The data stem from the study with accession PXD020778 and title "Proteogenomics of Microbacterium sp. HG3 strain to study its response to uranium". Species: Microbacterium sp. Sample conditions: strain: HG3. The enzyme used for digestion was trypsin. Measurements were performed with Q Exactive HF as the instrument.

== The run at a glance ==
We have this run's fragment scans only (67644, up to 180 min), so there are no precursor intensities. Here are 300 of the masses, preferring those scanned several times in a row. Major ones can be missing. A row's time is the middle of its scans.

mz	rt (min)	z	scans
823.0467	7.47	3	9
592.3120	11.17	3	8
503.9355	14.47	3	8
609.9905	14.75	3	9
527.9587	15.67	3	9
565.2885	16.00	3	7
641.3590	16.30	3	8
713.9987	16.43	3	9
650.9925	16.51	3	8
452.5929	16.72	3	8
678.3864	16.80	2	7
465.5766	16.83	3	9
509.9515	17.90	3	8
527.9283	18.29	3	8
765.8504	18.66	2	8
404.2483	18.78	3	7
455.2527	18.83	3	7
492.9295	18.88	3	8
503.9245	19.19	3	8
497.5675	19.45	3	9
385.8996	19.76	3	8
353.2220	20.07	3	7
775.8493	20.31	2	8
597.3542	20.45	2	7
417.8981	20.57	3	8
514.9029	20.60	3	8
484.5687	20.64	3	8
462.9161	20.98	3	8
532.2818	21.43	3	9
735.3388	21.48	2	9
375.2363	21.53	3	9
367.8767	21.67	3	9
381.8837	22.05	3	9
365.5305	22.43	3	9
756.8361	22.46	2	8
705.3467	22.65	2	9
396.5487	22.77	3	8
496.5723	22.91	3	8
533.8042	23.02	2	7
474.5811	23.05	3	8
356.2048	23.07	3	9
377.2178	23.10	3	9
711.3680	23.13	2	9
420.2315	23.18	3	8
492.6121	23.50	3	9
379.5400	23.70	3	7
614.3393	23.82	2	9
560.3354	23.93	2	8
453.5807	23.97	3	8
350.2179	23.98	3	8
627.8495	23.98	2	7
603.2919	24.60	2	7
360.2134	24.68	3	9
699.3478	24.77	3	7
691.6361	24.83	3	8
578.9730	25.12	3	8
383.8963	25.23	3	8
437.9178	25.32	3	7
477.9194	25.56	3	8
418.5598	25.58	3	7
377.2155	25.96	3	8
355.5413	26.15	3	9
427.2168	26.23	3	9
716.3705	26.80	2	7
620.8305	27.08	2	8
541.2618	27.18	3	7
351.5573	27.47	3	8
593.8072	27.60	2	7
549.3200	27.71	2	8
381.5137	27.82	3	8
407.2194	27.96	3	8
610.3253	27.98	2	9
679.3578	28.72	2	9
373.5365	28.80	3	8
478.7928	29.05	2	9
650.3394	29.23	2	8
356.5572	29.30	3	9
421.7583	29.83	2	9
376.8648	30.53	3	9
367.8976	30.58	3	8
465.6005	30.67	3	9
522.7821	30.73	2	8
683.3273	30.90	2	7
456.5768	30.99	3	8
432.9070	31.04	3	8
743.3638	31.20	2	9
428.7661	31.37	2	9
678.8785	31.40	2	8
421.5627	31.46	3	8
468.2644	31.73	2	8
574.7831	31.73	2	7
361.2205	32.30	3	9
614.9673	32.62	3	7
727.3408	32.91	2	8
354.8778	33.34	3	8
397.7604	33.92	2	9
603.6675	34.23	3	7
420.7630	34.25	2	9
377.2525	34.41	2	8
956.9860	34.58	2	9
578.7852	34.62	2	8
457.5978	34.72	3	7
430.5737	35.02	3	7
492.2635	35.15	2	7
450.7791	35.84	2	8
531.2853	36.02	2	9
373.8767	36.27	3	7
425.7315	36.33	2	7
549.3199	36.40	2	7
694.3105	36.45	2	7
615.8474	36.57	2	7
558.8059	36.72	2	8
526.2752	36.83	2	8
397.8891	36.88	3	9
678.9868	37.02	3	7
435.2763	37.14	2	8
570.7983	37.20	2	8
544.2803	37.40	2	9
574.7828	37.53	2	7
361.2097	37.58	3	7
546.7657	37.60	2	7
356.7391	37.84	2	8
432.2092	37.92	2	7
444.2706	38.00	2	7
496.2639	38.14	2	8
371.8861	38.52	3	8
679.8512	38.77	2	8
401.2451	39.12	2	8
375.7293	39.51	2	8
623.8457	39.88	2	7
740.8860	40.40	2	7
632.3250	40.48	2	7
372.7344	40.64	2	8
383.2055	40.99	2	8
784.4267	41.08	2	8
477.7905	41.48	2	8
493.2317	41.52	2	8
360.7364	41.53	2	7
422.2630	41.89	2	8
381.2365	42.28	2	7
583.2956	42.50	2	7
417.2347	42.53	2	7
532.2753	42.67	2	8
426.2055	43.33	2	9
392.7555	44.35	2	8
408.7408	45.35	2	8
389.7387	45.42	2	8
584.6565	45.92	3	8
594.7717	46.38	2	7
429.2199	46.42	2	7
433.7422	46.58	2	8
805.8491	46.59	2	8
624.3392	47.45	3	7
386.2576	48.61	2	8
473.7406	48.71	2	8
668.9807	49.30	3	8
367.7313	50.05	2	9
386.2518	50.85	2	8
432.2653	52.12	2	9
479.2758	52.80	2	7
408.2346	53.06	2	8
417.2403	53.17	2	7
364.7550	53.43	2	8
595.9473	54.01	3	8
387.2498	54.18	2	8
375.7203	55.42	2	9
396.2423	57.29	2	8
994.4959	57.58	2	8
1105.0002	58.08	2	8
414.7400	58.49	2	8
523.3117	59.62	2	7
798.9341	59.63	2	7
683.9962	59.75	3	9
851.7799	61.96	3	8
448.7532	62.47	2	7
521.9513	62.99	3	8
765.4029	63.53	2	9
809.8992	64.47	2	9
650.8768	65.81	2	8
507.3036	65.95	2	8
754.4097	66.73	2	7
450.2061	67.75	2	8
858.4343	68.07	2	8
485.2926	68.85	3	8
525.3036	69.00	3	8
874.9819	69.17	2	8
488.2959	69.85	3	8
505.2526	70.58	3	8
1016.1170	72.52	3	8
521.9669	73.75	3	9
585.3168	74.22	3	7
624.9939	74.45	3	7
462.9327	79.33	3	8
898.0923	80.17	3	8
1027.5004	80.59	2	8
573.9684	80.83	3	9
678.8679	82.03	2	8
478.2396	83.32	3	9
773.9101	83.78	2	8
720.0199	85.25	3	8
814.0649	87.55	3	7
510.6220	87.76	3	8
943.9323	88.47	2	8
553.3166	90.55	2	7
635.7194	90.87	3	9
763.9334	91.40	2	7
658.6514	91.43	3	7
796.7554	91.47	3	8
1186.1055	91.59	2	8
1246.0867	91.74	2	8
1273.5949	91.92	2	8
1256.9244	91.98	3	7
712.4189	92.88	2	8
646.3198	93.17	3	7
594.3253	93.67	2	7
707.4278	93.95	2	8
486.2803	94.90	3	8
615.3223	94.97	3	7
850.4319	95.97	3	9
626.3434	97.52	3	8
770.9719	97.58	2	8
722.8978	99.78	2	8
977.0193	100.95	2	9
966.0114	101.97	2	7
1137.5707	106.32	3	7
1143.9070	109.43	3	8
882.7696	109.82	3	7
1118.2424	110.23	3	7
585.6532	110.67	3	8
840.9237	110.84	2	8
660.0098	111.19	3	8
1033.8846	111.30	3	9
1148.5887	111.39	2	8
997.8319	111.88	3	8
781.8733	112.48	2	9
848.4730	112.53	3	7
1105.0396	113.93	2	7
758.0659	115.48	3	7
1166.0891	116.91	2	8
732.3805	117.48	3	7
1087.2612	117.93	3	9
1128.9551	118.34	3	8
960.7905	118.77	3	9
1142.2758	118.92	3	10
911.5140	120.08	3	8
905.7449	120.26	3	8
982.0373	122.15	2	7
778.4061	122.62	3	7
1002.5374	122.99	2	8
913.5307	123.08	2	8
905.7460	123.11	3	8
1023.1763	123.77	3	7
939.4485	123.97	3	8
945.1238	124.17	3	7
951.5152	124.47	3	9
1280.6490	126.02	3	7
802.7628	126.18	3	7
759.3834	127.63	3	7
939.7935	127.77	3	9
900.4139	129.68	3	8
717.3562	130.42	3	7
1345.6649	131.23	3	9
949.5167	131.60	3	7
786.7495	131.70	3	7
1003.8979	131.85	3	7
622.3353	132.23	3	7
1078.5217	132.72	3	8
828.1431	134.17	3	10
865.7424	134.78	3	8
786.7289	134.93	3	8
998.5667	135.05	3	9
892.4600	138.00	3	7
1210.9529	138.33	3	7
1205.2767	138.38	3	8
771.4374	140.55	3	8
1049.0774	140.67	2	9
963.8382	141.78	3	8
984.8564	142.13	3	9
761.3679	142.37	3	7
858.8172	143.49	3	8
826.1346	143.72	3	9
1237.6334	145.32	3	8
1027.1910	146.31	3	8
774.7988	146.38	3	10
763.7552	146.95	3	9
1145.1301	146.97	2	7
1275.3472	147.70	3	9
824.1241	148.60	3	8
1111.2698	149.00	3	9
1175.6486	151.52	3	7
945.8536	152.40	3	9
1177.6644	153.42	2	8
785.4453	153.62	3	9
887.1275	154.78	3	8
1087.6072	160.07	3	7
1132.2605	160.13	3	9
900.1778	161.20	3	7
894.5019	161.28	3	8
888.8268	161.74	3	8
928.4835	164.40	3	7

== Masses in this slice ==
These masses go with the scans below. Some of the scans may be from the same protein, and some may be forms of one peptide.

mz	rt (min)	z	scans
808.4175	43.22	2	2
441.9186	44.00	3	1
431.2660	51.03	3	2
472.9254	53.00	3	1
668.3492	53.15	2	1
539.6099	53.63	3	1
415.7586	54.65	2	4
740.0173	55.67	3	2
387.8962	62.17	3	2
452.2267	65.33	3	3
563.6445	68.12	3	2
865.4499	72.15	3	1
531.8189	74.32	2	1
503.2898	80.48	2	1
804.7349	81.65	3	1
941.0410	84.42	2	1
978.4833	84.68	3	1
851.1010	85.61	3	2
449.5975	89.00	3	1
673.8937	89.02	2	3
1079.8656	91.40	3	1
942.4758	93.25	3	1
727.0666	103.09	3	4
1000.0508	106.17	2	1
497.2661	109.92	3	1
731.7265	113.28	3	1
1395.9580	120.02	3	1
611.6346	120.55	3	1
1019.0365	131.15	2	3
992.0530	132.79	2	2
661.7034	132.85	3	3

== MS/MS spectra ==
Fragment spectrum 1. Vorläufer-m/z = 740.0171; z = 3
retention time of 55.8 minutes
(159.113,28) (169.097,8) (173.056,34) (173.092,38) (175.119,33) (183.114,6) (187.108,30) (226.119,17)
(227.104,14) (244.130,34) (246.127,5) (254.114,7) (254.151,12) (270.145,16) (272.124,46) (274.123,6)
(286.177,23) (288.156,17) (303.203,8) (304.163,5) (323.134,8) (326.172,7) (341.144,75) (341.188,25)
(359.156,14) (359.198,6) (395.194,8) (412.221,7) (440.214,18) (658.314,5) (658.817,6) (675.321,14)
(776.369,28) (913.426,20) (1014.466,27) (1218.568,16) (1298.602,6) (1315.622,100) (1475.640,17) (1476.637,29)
Sequence: DGVSVTALC[+57.0215]PGFTHTSFHER (very high)
Source protein: SDR family oxidoreductase (F6W70_07000, A0AAD3X6B4, Microbacterium maritypicum)
Fragment assignments: VS-CO internal = 159.113, VS-H2O internal = 169.097, b2 = 173.056, TA internal = 173.092, y1 = 175.119, VS internal = 187.108, a3 = 244.130, LC[+57.0215]-CO internal = 246.127, b3-H2O = 254.114, SVT-H2O internal = 270.145, b3 = 272.124, LC[+57.0215] internal = 274.123, VSV internal = 286.177, SVT internal = 288.156, y2 = 304.163, b4-H2O = 341.144, b4 = 359.156, b5-H2O = 440.214, y11++ = 658.314, y11++ isotope = 658.817, y5 = 675.321, y6 = 776.369, y7 = 913.426, y8 = 1014.466, y10 = 1218.568, y11-NH3 = 1298.602, y11 = 1315.622, y12 = 1475.640, y12 isotope = 1476.637

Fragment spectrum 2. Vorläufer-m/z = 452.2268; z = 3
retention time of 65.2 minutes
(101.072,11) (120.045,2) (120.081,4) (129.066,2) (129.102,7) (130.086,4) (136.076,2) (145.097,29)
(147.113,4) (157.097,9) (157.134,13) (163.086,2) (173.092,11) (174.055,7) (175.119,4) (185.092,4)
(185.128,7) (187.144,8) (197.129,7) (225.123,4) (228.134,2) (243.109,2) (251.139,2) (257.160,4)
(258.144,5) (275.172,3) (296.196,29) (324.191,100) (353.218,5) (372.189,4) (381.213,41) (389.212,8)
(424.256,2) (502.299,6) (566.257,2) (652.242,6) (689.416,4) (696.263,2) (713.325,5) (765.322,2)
Sequence: GAVEFEGTAAFAGK (low)
Source protein: Thiol reductant ABC exporter subunit CydD (cydD, A0AAD3ZZ18, Microbacterium maritypicum), if the peptide is right
Fragment assignments: a2 = 101.072, imm. F = 120.081, b2 = 129.066, y1-H2O = 129.102, y1-NH3 = 130.086, y1 = 147.113, b3 = 228.134, y3-H2O = 257.160, y3-NH3 = 258.144, y3 = 275.172

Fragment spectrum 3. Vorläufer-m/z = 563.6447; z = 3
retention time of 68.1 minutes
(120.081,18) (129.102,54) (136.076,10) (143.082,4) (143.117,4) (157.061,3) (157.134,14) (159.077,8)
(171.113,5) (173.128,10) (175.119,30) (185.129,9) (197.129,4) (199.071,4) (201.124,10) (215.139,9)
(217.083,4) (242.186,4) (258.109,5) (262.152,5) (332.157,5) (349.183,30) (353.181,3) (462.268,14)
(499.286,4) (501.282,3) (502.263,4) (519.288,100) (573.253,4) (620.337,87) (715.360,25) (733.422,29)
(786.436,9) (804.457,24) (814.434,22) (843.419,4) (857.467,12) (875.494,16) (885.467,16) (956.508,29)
Sequence: LKDAASEVAALTGLSSR (very high)
Source protein: Ribosomal RNA small subunit methyltransferase I (rsmI, A0AAJ5SGU0, Microbacterium maritypicum)
Fragment assignments: AA internal = 143.082, VA-CO internal = 143.117, AL-CO internal = 157.134, AS internal = 159.077, VA internal = 171.113, LS-CO internal = 173.128, y1 = 175.119, AL internal = 185.129, LT-H2O internal = 197.129, SE-H2O internal = 199.071, LS internal = 201.124, LT internal = 215.139, SE internal = 217.083, b2 = 242.186, DAA internal = 258.109, y2 = 262.152, y3-NH3 = 332.157, y3 = 349.183, y4 = 462.268, b5 = 499.286, y5-H2O = 501.282, y5-NH3 = 502.263, y5 = 519.288, y6 = 620.337, b7 = 715.360, y7 = 733.422, a8 = 786.436, y8 = 804.457, b8 = 814.434, y9 = 875.494, b9 = 885.467, b10 = 956.508

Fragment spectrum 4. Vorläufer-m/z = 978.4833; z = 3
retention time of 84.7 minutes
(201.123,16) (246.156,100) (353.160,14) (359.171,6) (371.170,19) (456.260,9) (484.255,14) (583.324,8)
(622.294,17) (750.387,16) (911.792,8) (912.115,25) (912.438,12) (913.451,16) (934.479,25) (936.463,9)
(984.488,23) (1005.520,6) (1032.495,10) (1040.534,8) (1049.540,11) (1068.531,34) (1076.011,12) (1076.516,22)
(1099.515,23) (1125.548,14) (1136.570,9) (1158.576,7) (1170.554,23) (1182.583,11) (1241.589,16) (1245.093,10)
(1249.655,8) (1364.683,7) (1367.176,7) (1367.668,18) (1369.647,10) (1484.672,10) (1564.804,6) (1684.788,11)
Sequence: VTPSWIVSHEISLDQAADAYKNFDAR (very high)
Fragment assignments: b2 = 201.123, y2 = 246.156, PSW-H2O internal = 353.160, PSW internal = 371.170, PSWI internal = 484.255, PSWIV internal = 583.324, y5 = 622.294, y6 = 750.387, y7 = 913.451, y8 = 984.488, y18++ = 1032.495, y19++ = 1076.011, y19++ isotope = 1076.516, y9 = 1099.515, y20++ = 1125.548, b10 = 1136.570, y10 = 1170.554, y11 = 1241.589, b11 = 1249.655, y24++ = 1367.176, y24++ isotope = 1367.668, y12 = 1369.647, y13 = 1484.672, b14 = 1564.804, y15 = 1684.788

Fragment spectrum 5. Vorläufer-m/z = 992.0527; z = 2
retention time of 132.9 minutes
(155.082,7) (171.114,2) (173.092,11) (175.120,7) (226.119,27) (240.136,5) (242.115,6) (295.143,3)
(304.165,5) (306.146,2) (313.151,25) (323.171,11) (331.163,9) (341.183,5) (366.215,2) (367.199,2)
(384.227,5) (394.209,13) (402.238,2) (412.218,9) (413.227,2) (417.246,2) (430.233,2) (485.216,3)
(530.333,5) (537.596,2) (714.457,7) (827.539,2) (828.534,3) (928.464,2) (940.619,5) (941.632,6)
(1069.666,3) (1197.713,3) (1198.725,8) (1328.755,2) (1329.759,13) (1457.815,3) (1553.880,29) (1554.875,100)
Sequence: ATASVPQMQELIALLIER (very high)
Source protein: Cysteine--tRNA ligase (cysS, A0AAJ5SI52, Microbacterium maritypicum)
Fragment assignments: b2-H2O = 155.082, b2 = 173.092, y1 = 175.120, b3-H2O = 226.119, y2 = 304.165, b4-H2O = 313.151, b4 = 331.163, a5 = 402.238, b5-H2O = 412.218, y3 = 417.246, b5 = 430.233, PQMQ internal = 485.216, y4 = 530.333, y6 = 714.457, y7 = 827.539, y8 = 940.619, y9 = 1069.666, y10 = 1197.713, y11 = 1328.755, y13 = 1553.880

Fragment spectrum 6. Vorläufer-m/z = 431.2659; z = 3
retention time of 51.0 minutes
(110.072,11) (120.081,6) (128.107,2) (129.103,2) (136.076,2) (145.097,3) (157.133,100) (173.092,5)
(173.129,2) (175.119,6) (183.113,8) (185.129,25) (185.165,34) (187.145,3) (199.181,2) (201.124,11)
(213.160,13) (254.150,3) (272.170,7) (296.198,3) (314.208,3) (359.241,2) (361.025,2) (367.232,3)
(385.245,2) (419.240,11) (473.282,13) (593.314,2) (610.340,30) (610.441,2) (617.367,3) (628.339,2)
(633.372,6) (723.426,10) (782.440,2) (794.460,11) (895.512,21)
Sequence: AILVTAIHNARL (very high)
Source protein: ATP phosphoribosyltransferase (hisG, A0A4Y4B9A8, Microbacterium maritypicum)
Fragment assignments: imm. H = 110.072, TA-CO internal = 145.097, a2 = 157.133, TA internal = 173.092, VT-CO internal = 173.129, VT-H2O internal = 183.113, b2 = 185.129, LV-CO internal = 185.165, VT internal = 201.124, LV internal = 213.160, LVT-H2O internal = 296.198, LVT internal = 314.208, y3 = 359.241, LVTA internal = 385.245, y4 = 473.282, y5-NH3 = 593.314, y5 = 610.340, y6 = 723.426, y7 = 794.460, y8 = 895.512

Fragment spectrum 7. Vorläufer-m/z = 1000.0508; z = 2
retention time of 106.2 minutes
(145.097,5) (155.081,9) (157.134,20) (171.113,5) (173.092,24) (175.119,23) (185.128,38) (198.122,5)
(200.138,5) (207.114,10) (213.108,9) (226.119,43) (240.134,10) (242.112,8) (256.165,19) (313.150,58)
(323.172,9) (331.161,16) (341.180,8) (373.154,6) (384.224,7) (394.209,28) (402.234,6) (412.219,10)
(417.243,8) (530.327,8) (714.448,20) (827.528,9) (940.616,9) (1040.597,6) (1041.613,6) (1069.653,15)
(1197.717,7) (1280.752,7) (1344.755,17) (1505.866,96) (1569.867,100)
Compared with scan 5, the neutral mass is about 16.00 Da heavier. The peaks in common include scan 5's y1, y3, y4, y6, y7, y8, y9 and y10. Moved by the same mass: that scan's y11 to 1344.755, y13 to 1569.867.
Sequence: ATASVPQM[+15.9949]QELIALLIER (very high)
Source protein: Cysteine--tRNA ligase (cysS, A0AAJ5SI52, Microbacterium maritypicum)
Fragment assignments: a2 = 145.097, b2-H2O = 155.081, IA-CO internal = 157.134, b2 = 173.092, y1 = 175.119, IA internal = 185.128, b3-H2O = 226.119, b4-H2O = 313.150, b4 = 331.161, PQM[+15.9949] internal = 373.154, b5-H2O = 412.219, y3 = 417.243, y4 = 530.327, y6 = 714.448, y7 = 827.528, y8 = 940.616, y9 = 1069.653, y10 = 1197.717, y11-CH4SO = 1280.752, y11 = 1344.755, y13-CH4SO = 1505.866, y13 = 1569.867

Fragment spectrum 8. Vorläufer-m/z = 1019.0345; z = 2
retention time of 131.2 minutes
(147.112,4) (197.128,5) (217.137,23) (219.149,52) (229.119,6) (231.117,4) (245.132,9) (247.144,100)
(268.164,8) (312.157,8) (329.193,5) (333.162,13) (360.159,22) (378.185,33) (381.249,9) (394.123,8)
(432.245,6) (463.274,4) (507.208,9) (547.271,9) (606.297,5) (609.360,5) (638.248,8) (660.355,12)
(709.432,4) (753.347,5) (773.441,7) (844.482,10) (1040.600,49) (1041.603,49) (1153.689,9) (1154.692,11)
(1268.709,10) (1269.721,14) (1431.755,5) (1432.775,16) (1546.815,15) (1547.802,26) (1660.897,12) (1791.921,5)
Sequence: FVMIDYDLPVALLDDAVK (very high)
Source protein: ATP phosphoribosyltransferase (hisG, A0A4Y4B9A8, Microbacterium maritypicum)
Fragment assignments: y1 = 147.112, PV internal = 197.128, MI-CO internal = 217.137, a2 = 219.149, ID internal = 229.119, VM internal = 231.117, MI internal = 245.132, b2 = 247.144, PVA internal = 268.164, MID internal = 360.159, b3 = 378.185, LPVA internal = 381.249, DYD internal = 394.123, y4 = 432.245, y9-H2O++ = 463.274, IDYD internal = 507.208, y5 = 547.271, b5 = 606.297, PVALLD internal = 609.360, y6 = 660.355, y7 = 773.441, y8 = 844.482, y10 = 1040.600, y10 isotope = 1041.603, y11 = 1153.689, y11 isotope = 1154.692, y12 = 1268.709, y12 isotope = 1269.721, y13 = 1431.755, y14 = 1546.815, b16 = 1791.921

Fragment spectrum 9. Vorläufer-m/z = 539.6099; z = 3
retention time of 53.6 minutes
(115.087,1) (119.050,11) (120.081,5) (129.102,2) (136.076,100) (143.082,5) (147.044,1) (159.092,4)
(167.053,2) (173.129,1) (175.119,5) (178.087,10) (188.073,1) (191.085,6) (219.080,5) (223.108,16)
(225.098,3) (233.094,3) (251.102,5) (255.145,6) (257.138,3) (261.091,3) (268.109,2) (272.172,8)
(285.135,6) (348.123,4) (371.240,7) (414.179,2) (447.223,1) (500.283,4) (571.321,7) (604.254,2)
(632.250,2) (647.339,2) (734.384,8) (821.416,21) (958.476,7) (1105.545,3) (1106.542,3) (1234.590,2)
Sequence: YWVHN[+0.9840]GLVTVDGQK (very low)
Source protein: a variant or close relative of Cysteine--tRNA ligase (cysS, A0AAJ5SI52, Microbacterium maritypicum), if the peptide is right
Fragment assignments: y1-H2O = 129.102, imm. Y = 136.076, imm. W = 159.092, y4 = 447.223, y6 = 647.339

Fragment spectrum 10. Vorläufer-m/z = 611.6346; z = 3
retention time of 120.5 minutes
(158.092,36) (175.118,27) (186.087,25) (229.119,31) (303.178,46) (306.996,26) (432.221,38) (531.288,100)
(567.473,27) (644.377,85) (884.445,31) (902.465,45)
Sequence: NADVMLGMVEEIVEQR (high)
Source protein: Histidinol-phosphate transaminase (NMQ05_06555, A0ACD4B9I5, Microbacterium maritypicum)
Fragment assignments: a2 = 158.092, y1 = 175.118, b2 = 186.087, VE internal = 229.119, y2 = 303.178, y3 = 432.221, y4 = 531.288, y5 = 644.377, y7-H2O = 884.445, y7 = 902.465

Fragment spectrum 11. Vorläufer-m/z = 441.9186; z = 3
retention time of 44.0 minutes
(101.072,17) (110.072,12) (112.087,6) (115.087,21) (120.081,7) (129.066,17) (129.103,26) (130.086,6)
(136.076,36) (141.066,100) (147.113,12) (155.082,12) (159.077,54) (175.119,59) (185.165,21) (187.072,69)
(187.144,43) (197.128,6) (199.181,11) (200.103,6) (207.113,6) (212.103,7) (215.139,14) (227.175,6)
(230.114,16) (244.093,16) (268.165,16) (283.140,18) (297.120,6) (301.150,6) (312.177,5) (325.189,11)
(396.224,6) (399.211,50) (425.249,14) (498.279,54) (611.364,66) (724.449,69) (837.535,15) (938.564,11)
Sequence: ADAGATILLVSHR (very high)
Source protein: a variant or close relative of Thiol reductant ABC exporter subunit CydD (cydD, A0AAD3ZZ18, Microbacterium maritypicum)
Fragment assignments: AG-CO internal = 101.072, imm. H = 110.072, imm. R-NH3 = 112.087, AG internal = 129.066, a2 = 159.077, y1 = 175.119, b2 = 187.072, TI-CO internal = 187.144, TI-H2O internal = 197.128, IL-CO internal = 199.181, AGA internal = 200.103, TI internal = 215.139, IL internal = 227.175, a3 = 230.114, DAG internal = 244.093, b4-H2O = 297.120, AGAT internal = 301.150, y2 = 312.177, y3 = 399.211, y4 = 498.279, y5 = 611.364, y6 = 724.449, y7 = 837.535

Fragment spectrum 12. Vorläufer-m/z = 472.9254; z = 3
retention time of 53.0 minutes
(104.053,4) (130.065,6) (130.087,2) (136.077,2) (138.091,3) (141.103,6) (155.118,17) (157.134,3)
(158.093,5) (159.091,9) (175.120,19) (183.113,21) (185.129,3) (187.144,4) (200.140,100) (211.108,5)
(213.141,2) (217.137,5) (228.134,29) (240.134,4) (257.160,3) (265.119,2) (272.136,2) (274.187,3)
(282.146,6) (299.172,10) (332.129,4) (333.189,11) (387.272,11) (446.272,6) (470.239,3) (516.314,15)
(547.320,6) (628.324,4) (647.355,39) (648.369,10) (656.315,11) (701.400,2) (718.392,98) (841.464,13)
Sequence: DRPTWITTIGTR (very high)
Fragment assignments: y1-NH3 = 158.093, imm. W = 159.091, y1 = 175.120, b2 = 272.136, y3 = 333.189, y4 = 446.272, b4 = 470.239, y5 = 547.320, a5 = 628.324, y6 = 648.369, b5 = 656.315
Further peaks fit a co-eluting peptide: NLAMELVR, charge 2, m/z 473.26; its peaks: b2 = 228.134, y2 = 274.187, b3 = 299.172, y3 = 387.272, y4 = 516.314, y5 = 647.355, y6 = 718.392

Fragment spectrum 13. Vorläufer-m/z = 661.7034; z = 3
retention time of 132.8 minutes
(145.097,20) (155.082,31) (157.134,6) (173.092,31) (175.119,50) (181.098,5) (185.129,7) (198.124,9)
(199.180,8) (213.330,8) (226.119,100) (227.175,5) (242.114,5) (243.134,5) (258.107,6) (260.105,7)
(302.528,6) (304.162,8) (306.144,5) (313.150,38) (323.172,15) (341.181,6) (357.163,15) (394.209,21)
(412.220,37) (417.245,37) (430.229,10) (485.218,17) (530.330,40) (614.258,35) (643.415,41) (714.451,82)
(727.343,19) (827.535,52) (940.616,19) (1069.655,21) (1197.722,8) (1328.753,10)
Same neutral mass as scan 5, at another charge and at about the same time. Recurring here: that scan's y3, y4, y6, y7, y8, y9, y10 and y11.
Sequence: ATASVPQMQELIALLIER (very high)
Source protein: Cysteine--tRNA ligase (cysS, A0AAJ5SI52, Microbacterium maritypicum)
Fragment assignments: a2 = 145.097, b2-H2O = 155.082, IA-CO internal = 157.134, b2 = 173.092, y1 = 175.119, IA internal = 185.129, LI-CO internal = 199.180, b3-H2O = 226.119, LI internal = 227.175, EL internal = 243.134, QE internal = 258.107, QM internal = 260.105, y2 = 304.162, b4-H2O = 313.150, b5-H2O = 412.220, y3 = 417.245, b5 = 430.229, PQMQ internal = 485.218, y4 = 530.330, PQMQE internal = 614.258, y5 = 643.415, y6 = 714.451, PQMQEL internal = 727.343, y7 = 827.535, y8 = 940.616, y9 = 1069.655, y10 = 1197.722, y11 = 1328.753

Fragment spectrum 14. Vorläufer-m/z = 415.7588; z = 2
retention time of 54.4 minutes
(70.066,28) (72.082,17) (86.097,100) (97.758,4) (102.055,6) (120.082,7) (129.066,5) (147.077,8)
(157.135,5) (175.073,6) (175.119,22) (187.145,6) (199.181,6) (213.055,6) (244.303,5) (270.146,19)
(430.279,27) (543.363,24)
Sequence: SSLLAALR (very high)
Source protein: Thiol reductant ABC exporter subunit CydD (cydD, A0AAD3ZZ18, Microbacterium maritypicum)
Fragment assignments: imm. L/I = 86.097, a2 = 147.077, b2 = 175.073, y1 = 175.119, b3-H2O = 270.146, y4 = 430.279, y5 = 543.363

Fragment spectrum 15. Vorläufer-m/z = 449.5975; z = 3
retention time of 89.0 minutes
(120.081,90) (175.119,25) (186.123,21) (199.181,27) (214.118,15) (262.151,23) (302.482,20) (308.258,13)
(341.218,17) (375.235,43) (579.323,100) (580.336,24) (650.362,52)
Sequence: IINVASVAGFISR (very high)
Source protein: SDR family oxidoreductase (F6W70_07000, A0AAD3X6B4, Microbacterium maritypicum)
Fragment assignments: imm. F = 120.081, y1 = 175.119, NV-CO internal = 186.123, a2 = 199.181, NV internal = 214.118, y2 = 262.151, b3 = 341.218, y3 = 375.235, y5 = 579.323, y6 = 650.362

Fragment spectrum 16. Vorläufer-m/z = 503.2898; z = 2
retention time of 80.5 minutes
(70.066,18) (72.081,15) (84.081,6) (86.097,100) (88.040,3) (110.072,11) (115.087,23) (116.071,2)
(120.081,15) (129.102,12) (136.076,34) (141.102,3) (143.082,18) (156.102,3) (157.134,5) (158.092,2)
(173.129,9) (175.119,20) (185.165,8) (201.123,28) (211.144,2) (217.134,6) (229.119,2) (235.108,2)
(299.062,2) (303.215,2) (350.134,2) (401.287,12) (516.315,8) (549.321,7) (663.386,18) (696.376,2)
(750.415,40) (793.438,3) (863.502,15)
Sequence: AALSFDLLR (very high)
Source protein: Cysteine--tRNA ligase (cysS, A0AAJ5SI52, Microbacterium maritypicum)
Fragment assignments: imm. L/I = 86.097, imm. D = 88.040, a2 = 115.087, imm. F = 120.081, b2 = 143.082, y1-NH3 = 158.092, LS-CO internal = 173.129, y1 = 175.119, LS internal = 201.123, DL internal = 229.119, SF internal = 235.108, SFD internal = 350.134, y3 = 401.287, y4 = 516.315, y5 = 663.386, y6 = 750.415, y7 = 863.502

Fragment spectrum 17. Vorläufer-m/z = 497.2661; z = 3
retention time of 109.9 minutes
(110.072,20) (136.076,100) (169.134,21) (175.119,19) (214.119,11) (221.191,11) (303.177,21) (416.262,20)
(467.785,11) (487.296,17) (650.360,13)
Sequence: VNPVMDALYALGAR (high)
Source protein: ATP phosphoribosyltransferase (hisG, A0A4Y4B9A8, Microbacterium maritypicum)
Fragment assignments: imm. Y = 136.076, y1 = 175.119, b2 = 214.119, y3 = 303.177, y4 = 416.262, y5 = 487.296, y6 = 650.360

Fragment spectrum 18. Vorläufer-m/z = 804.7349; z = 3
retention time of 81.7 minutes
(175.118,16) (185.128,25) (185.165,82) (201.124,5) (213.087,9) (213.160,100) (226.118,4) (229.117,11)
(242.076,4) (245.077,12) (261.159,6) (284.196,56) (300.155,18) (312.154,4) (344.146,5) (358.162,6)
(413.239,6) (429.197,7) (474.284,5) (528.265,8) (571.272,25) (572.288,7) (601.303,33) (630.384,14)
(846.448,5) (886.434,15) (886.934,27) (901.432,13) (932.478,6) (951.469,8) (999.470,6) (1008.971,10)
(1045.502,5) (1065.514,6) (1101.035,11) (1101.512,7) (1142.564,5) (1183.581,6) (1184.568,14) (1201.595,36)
Sequence: VLALDEPSSALDPETEDRLWR (high)
Source protein: Thiol reductant ABC exporter subunit CydD (cydD, A0AAD3ZZ18, Microbacterium maritypicum)
Fragment assignments: y1 = 175.118, LA internal = 185.128, a2 = 185.165, LD-CO internal = 201.124, DP internal = 213.087, b2 = 213.160, LD internal = 229.117, DE internal = 245.077, b3 = 284.196, ALD internal = 300.155, LDE internal = 358.162, LALD internal = 413.239, ALDE internal = 429.197, y3 = 474.284, PSSALD internal = 571.272, y9++ = 601.303, y4 = 630.384, y15++ = 886.434, y15++ isotope = 886.934, y17-H2O++ = 999.470, y9-H2O = 1183.581, y9-NH3 = 1184.568, y9 = 1201.595

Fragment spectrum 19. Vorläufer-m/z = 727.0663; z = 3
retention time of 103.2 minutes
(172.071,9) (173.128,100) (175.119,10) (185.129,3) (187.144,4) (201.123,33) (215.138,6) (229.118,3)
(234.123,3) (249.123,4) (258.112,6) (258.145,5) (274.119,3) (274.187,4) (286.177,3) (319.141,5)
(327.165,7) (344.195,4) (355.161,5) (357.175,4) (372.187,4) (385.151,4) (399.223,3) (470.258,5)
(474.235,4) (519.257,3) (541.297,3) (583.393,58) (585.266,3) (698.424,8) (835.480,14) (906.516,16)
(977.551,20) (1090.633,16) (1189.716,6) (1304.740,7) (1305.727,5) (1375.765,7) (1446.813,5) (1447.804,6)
Sequence: SLGNFTLAADVLAAHDPLVVR (very high)
Source protein: Cysteine--tRNA ligase (cysS, A0AAJ5SI52, Microbacterium maritypicum)
Fragment assignments: GN internal = 172.071, a2 = 173.128, y1 = 175.119, LA internal = 185.129, TL-CO internal = 187.144, b2 = 201.123, TL internal = 215.138, FT internal = 249.123, b3 = 258.145, y2 = 274.187, TLA internal = 286.177, GNF internal = 319.141, a4 = 344.195, b4-NH3 = 355.161, AADV internal = 357.175, b4 = 372.187, ADVL internal = 399.223, b5 = 519.257, y5 = 583.393, y6 = 698.424, y7 = 835.480, y8 = 906.516, y9 = 977.551, y10 = 1090.633, y11 = 1189.716, y12 = 1304.740, y13 = 1375.765, y14 = 1446.813, y14 isotope = 1447.804

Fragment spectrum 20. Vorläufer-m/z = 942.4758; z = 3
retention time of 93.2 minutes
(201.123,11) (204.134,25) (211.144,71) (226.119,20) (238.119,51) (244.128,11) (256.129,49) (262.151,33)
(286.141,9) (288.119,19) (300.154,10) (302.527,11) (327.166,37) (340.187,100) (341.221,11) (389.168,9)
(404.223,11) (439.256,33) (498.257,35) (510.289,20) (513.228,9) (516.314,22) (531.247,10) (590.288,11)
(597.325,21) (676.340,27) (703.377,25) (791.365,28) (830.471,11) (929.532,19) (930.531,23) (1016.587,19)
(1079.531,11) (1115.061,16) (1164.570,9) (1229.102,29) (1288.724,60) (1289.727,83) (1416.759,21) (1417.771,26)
Sequence: AATTADVESAFDDLGAPYVVKADGLAAGK with an M+2 precursor (high)
Fragment assignments: y2 = 204.134, b3-H2O = 226.119, b3 = 244.128, ADV internal = 286.141, TAD internal = 288.119, b4-H2O = 327.166, TTAD internal = 389.168, b6-H2O = 513.228, y6 = 516.314, b6 = 531.247, y9 = 830.471, y10 = 929.532, y10 isotope = 930.531, y13 = 1288.724, y13 isotope = 1289.727

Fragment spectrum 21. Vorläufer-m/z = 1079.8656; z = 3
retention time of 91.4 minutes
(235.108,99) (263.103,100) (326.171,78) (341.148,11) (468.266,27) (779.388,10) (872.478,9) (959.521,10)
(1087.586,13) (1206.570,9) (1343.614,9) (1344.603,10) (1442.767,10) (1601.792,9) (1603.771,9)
Sequence: DFVPLDPENITMYVC[+57.0215]GPTVQSGPHIGHVR with an M+2 precursor (low)
Source protein: Cysteine--tRNA ligase (cysS, A0AAJ5SI52, Microbacterium maritypicum), if the peptide is right
Fragment assignments: a2 = 235.108, b2 = 263.103, PLD internal = 326.171, PEN internal = 341.148, y4 = 468.266, y8 = 872.478, y9 = 959.521, y10 = 1087.586, y15 = 1601.792

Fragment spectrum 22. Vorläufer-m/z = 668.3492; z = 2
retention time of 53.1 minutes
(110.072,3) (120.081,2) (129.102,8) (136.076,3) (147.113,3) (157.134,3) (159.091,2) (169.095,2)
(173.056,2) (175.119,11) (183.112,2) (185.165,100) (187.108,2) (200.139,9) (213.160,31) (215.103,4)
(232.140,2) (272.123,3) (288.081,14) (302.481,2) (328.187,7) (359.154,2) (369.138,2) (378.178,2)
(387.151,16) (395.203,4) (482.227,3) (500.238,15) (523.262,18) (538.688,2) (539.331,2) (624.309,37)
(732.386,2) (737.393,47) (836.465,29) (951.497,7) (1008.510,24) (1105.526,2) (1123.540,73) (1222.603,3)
Sequence: LVDGDVITGAYGR (very high)
Fragment assignments: imm. Y = 136.076, DG internal = 173.056, y1 = 175.119, a2 = 185.165, VD-CO internal = 187.108, b2 = 213.160, VD internal = 215.103, y2 = 232.140, VDG internal = 272.123, DGD internal = 288.081, b3 = 328.187, y3-NH3 = 378.178, VDGD internal = 387.151, y3 = 395.203, b5-H2O = 482.227, b5 = 500.238, y5 = 523.262, y6 = 624.309, y7 = 737.393, y8 = 836.465, y9 = 951.497, y10 = 1008.510, y11-H2O = 1105.526, y11 = 1123.540, y12 = 1222.603

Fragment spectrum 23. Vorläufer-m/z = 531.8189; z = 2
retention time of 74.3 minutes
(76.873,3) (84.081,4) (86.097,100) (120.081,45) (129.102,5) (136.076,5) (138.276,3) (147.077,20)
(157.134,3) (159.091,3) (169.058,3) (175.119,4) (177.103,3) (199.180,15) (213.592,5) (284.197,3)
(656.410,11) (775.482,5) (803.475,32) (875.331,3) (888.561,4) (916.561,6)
Sequence: LRSLSVFLAG (high)
Fragment assignments: imm. L/I = 86.097, imm. F = 120.081, y2 = 147.077, b6 = 656.410, a7 = 775.482, b7 = 803.475, a8 = 888.561, b8 = 916.561

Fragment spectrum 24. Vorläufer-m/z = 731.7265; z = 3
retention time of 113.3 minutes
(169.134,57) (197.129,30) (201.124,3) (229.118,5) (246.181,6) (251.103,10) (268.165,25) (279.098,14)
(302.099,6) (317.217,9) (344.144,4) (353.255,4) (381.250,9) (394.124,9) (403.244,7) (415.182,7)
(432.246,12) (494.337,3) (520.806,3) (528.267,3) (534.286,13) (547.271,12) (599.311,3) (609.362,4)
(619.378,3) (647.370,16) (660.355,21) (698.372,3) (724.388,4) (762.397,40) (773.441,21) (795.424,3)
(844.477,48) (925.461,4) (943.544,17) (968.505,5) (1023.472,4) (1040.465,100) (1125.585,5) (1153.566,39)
Relative to scan 8, this peptide measures about 156.10 Da heavier. The peaks in common include scan 8's y4, y5, y6, y7 and y8. Shifted by that mass: scan 8's b2 to 403.244 (b3 here), b3 to 534.286 (b4 here), b5 to 762.397 (b6 here).
Sequence: RFVMIDYDLPVALLDDAVK (very high)
Source protein: ATP phosphoribosyltransferase (hisG, A0A4Y4B9A8, Microbacterium maritypicum)
Fragment assignments: PV-CO internal = 169.134, PV internal = 197.129, ID-CO internal = 201.124, ID internal = 229.118, y2 = 246.181, DY-CO internal = 251.103, PVA internal = 268.165, DY internal = 279.098, DDA internal = 302.099, y3 = 317.217, LDD internal = 344.144, LPVA internal = 381.250, DYD internal = 394.124, b3 = 403.244, LDDA internal = 415.182, y4 = 432.246, PVALL internal = 494.337, y10++ = 520.806, b4 = 534.286, y5 = 547.271, PVALLD internal = 609.362, a5 = 619.378, b5 = 647.370, y6 = 660.355, b6 = 762.397, y7 = 773.441, y8 = 844.477, b7 = 925.461, y9 = 943.544, b8-NH3 = 1023.472, b9 = 1153.566

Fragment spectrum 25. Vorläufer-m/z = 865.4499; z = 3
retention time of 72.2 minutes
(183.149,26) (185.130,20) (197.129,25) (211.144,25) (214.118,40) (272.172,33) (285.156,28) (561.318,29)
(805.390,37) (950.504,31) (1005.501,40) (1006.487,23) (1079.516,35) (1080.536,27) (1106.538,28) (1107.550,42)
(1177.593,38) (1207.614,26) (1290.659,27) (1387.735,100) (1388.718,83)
Sequence: AAAAGVHVLC[+57.0215]EKPLATTVEDAIAMR (high)
Fragment assignments: PL-CO internal = 183.149, LA internal = 185.130, PL internal = 211.144, b3 = 214.118, b4 = 285.156, y5 = 561.318, y7 = 805.390, b10 = 950.504, y9 = 1005.501, b11 = 1079.516, y10 = 1106.538, y11 = 1177.593, b12 = 1207.614, y12 = 1290.659, y13 = 1387.735

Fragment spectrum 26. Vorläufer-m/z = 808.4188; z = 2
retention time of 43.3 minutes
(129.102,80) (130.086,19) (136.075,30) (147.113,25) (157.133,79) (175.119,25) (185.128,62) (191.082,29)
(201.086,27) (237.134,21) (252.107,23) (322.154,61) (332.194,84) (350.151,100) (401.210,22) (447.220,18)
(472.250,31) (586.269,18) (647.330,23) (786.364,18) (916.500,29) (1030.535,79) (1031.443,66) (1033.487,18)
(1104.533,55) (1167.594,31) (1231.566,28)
Sequence: YWVHNGLVTVDGQK (very high)
Source protein: a variant or close relative of Cysteine--tRNA ligase (cysS, A0AAJ5SI52, Microbacterium maritypicum)
Fragment assignments: y1-H2O = 129.102, y1-NH3 = 130.086, imm. Y = 136.075, y1 = 147.113, VH internal = 237.134, HN internal = 252.107, a2 = 322.154, y3 = 332.194, b2 = 350.151, y4 = 447.220, b4 = 586.269, y6 = 647.330, y9 = 916.500, y10 = 1030.535, y11 = 1167.594

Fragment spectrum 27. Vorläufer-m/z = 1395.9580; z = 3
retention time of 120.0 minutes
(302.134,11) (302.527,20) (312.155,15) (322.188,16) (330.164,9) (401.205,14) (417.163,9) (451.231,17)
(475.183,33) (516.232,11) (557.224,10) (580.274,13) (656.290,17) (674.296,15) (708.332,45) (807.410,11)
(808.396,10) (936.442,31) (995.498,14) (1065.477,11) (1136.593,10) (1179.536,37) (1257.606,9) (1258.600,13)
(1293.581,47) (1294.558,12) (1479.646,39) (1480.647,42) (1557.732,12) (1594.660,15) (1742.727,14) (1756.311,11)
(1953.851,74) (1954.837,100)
Sequence: VTEADGTPGQWYLHIFDATQPDFDWN[+0.9840]NEEVQEEFR with an M+1 precursor (low) or VTEADGTPGQWYLHIFDATQPDFDWNNEEVQEEFR with an M+2 precursor (very low) or VTEADGTPGQ[+0.9840]WYLHIFDATQPDFDWNNEEVQEEFR with an M+1 precursor (very low)
Fragment assignments under the best match: TEA internal = 302.134, b3-H2O = 312.155, y2 = 322.188, b3 = 330.164, b4 = 401.205, TEAD internal = 417.163, y3 = 451.231, PDFD internal = 475.183, b5 = 516.232, y4 = 580.274, b7-H2O = 656.290, b7 = 674.296, y5 = 708.332, y6 = 807.410, y7 = 936.442, y8 = 1065.477, y9 = 1179.536, y10 = 1294.558, y11 = 1480.647, y13 = 1742.727, y28++ = 1756.311, y15 = 1954.837

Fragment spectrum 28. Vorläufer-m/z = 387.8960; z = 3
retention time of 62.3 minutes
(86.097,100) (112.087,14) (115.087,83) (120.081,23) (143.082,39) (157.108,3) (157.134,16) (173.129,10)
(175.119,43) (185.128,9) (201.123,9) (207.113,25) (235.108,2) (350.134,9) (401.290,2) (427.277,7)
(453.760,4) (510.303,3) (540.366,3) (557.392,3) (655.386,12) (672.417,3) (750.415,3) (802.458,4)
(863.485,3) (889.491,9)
Compared with scan 16, the neutral mass is about 156.10 Da heavier. The peaks in common include that scan's b2 and y1. Shifted by that mass: scan 16's y3 to 557.392 (y4 here), y4 to 672.417 (y5 here).
Sequence: AALSFDLLRR (very high)
Source protein: Cysteine--tRNA ligase (cysS, A0AAJ5SI52, Microbacterium maritypicum)
Fragment assignments: imm. L/I = 86.097, imm. R-NH3 = 112.087, a2 = 115.087, imm. F = 120.081, b2 = 143.082, y1-H2O = 157.108, AL-CO internal = 157.134, LS-CO internal = 173.129, y1 = 175.119, AL internal = 185.128, LS internal = 201.123, SF-CO internal = 207.113, SF internal = 235.108, SFD internal = 350.134, y3-NH3 = 427.277, y7++ = 453.760, y8++ = 510.303, y4-NH3 = 540.366, y4 = 557.392, y5-NH3 = 655.386, y5 = 672.417, y6-NH3 = 802.458, y7-NH3 = 889.491

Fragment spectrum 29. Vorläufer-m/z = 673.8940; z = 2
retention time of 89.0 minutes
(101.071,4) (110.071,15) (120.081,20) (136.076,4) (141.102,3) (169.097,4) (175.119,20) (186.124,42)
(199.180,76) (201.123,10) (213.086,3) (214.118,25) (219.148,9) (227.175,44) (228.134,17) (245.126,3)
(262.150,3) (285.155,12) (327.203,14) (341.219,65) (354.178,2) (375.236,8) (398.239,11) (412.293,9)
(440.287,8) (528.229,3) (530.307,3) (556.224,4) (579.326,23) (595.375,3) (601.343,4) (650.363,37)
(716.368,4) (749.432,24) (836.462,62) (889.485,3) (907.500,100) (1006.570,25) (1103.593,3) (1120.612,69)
Same neutral mass as scan 15, in a different charge state and at about the same time. Shared peaks include that scan's b3, y1, y2, y3, y5 and y6.
Sequence: IINVASVAGFISR (very high)
Source protein: SDR family oxidoreductase (F6W70_07000, A0AAD3X6B4, Microbacterium maritypicum)
Fragment assignments: imm. F = 120.081, y1 = 175.119, NV-CO internal = 186.124, a2 = 199.180, IS internal = 201.123, NV internal = 214.118, b2 = 227.175, IN internal = 228.134, y2-NH3 = 245.126, y2 = 262.150, NVA internal = 285.155, INV internal = 327.203, b3 = 341.219, y3 = 375.236, INVA internal = 398.239, a4 = 412.293, b4 = 440.287, y5 = 579.326, y6 = 650.363, y7 = 749.432, y8 = 836.462, y9-H2O = 889.485, y9 = 907.500, y10 = 1006.570, y11-NH3 = 1103.593, y11 = 1120.612

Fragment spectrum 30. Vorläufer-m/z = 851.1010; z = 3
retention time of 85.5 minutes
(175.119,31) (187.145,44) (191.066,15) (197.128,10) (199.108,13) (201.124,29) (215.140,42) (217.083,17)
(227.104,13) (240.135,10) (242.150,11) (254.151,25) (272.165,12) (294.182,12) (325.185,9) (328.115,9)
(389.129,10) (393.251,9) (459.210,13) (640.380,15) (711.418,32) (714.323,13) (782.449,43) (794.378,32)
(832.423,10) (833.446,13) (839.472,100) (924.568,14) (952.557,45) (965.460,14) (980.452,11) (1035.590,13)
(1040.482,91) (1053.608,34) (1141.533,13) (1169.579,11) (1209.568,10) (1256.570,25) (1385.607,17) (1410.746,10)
Sequence: IRDAIAAAGITLEDTPAGTHWSIDG (very high)
Source protein: Cysteine--tRNA ligase (cysS, A0AAJ5SI52, Microbacterium maritypicum)
Fragment assignments: IT-CO internal = 187.145, y2 = 191.066, IT-H2O internal = 197.128, TP internal = 199.108, SI internal = 201.124, IT internal = 215.140, DT internal = 217.083, AGI internal = 242.150, TLED internal = 459.210, b6 = 640.380, b7 = 711.418, y6 = 714.323, b8 = 782.449, b9 = 839.472, a10 = 924.568, b10 = 952.557, b11-H2O = 1035.590, y10 = 1040.482, b11 = 1053.608, y11 = 1141.533, y12 = 1256.570, y13 = 1385.607, b14 = 1410.746

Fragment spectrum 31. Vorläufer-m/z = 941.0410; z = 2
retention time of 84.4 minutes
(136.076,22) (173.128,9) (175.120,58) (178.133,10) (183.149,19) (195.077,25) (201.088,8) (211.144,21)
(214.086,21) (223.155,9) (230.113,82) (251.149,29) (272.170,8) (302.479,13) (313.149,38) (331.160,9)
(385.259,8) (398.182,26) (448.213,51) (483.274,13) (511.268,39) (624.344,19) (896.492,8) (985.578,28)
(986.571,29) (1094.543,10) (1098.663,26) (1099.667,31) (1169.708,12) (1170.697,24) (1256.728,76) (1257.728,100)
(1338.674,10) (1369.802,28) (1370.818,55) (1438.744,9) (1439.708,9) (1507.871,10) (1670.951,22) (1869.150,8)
Sequence: LPYHLSALTQAAAIAALR with an M+1 precursor (high)
Source protein: Histidinol-phosphate transaminase (NMQ05_06555, A0ACD4B9I5, Microbacterium maritypicum)
Fragment assignments: imm. Y = 136.076, y1 = 175.120, a2 = 183.149, b2 = 211.144, PYH internal = 398.182, a4 = 483.274, b4 = 511.268, b5 = 624.344, y10 = 985.578, y11 = 1098.663, y11 isotope = 1099.667, y12 = 1169.708, y13 = 1256.728, y13 isotope = 1257.728, y14 = 1369.802, y14 isotope = 1370.818

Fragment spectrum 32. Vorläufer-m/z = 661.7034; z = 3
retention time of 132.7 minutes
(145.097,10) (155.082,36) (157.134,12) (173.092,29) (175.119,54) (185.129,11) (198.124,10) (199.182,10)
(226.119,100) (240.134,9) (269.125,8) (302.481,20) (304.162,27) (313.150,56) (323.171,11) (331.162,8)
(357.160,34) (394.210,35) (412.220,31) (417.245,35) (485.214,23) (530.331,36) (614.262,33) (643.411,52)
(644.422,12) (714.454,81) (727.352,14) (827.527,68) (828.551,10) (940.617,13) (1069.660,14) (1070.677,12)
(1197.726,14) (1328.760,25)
The same precursor as scan 13 and at about the same time. Recurring here: scan 13's y4, y5, y6, y7, y8, y9, y10 and y11.
Sequence: ATASVPQMQELIALLIER (very high)
Source protein: Cysteine--tRNA ligase (cysS, A0AAJ5SI52, Microbacterium maritypicum)
Fragment assignments: a2 = 145.097, b2-H2O = 155.082, IA-CO internal = 157.134, b2 = 173.092, y1 = 175.119, IA internal = 185.129, b3-H2O = 226.119, y2 = 304.162, b4-H2O = 313.150, b4 = 331.162, PQM internal = 357.160, b5-H2O = 412.220, y3 = 417.245, PQMQ internal = 485.214, y4 = 530.331, PQMQE internal = 614.262, y5 = 643.411, y6 = 714.454, y7 = 827.527, y8 = 940.617, y9 = 1069.660, y10 = 1197.726, y11 = 1328.760

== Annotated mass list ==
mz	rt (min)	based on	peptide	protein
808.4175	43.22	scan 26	YWVHNGLVTVDGQK	a variant or close relative of cysS
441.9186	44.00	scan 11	ADAGATILLVSHR	a variant or close relative of cydD
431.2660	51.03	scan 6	AILVTAIHNARL	hisG
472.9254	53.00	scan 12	DRPTWITTIGTR	-
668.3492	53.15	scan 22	LVDGDVITGAYGR	-
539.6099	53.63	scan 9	YWVHN[+0.9840]GLVTVDGQK (only a guess)	a variant or close relative of cysS, if the peptide is right
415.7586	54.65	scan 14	SSLLAALR	cydD
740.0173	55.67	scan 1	DGVSVTALC[+57.0215]PGFTHTSFHER	SDR family oxidoreductase (A0AAD3X6B4)
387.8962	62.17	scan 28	AALSFDLLRR	cysS
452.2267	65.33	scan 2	GAVEFEGTAAFAGK (only a guess)	cydD, if the peptide is right
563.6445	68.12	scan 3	LKDAASEVAALTGLSSR	rsmI
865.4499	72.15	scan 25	AAAAGVHVLC[+57.0215]EKPLATTVEDAIAMR	-
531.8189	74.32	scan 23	LRSLSVFLAG	-
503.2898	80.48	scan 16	AALSFDLLR	cysS
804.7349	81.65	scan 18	VLALDEPSSALDPETEDRLWR	cydD
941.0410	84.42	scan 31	LPYHLSALTQAAAIAALR with an M+1 precursor	Histidinol-phosphate transaminase (A0ACD4B9I5)
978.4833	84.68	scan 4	VTPSWIVSHEISLDQAADAYKNFDAR	-
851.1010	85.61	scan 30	IRDAIAAAGITLEDTPAGTHWSIDG	cysS
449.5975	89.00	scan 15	IINVASVAGFISR	SDR family oxidoreductase (A0AAD3X6B4)
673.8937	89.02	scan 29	IINVASVAGFISR	SDR family oxidoreductase (A0AAD3X6B4)
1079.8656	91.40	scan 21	DFVPLDPENITMYVC[+57.0215]GPTVQSGPHIGHVR with an M+2 precursor (uncertain)	cysS, if the peptide is right
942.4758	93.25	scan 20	AATTADVESAFDDLGAPYVVKADGLAAGK with an M+2 precursor	-
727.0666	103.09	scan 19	SLGNFTLAADVLAAHDPLVVR	cysS
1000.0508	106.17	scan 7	ATASVPQM[+15.9949]QELIALLIER	cysS
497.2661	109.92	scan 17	VNPVMDALYALGAR	hisG
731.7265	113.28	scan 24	RFVMIDYDLPVALLDDAVK	hisG
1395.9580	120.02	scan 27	VTEADGTPGQWYLHIFDATQPDFDWN[+0.9840]NEEVQEEFR with an M+1 precursor (uncertain)	-
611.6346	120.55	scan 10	NADVMLGMVEEIVEQR	Histidinol-phosphate transaminase (A0ACD4B9I5)
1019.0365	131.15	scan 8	FVMIDYDLPVALLDDAVK	hisG
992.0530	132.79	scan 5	ATASVPQMQELIALLIER	cysS
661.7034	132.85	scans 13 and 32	ATASVPQMQELIALLIER	cysS

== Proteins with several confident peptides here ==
- Scans 1, 15 and 29: 2 peptides of SDR family oxidoreductase (F6W70_07000, A0AAD3X6B4, Microbacterium maritypicum). These scans cover residues 132-144 and 168-187 of its 253 residues.
- Scans 5, 7, 13, 16, 19, 26, 28, 30 and 32: 6 peptides of Cysteine--tRNA ligase (cysS, A0AAJ5SI52, Microbacterium maritypicum) or of its close relatives. Scans 9 and 21 may belong here too.
- Scans 6, 8, 17 and 24: 4 peptides of ATP phosphoribosyltransferase (hisG, A0A4Y4B9A8, Microbacterium maritypicum). These scans cover residues 207-225 and 255-280 of its 280 residues.
- Scans 10 and 31: 2 peptides of Histidinol-phosphate transaminase (NMQ05_06555, A0ACD4B9I5, Microbacterium maritypicum). These scans cover residues 251-284 of its 361 residues.
- Scans 11, 14 and 18: 3 peptides of Thiol reductant ABC exporter subunit CydD (cydD, A0AAD3ZZ18, Microbacterium maritypicum) or of its close relatives. Scan 2 may belong here too.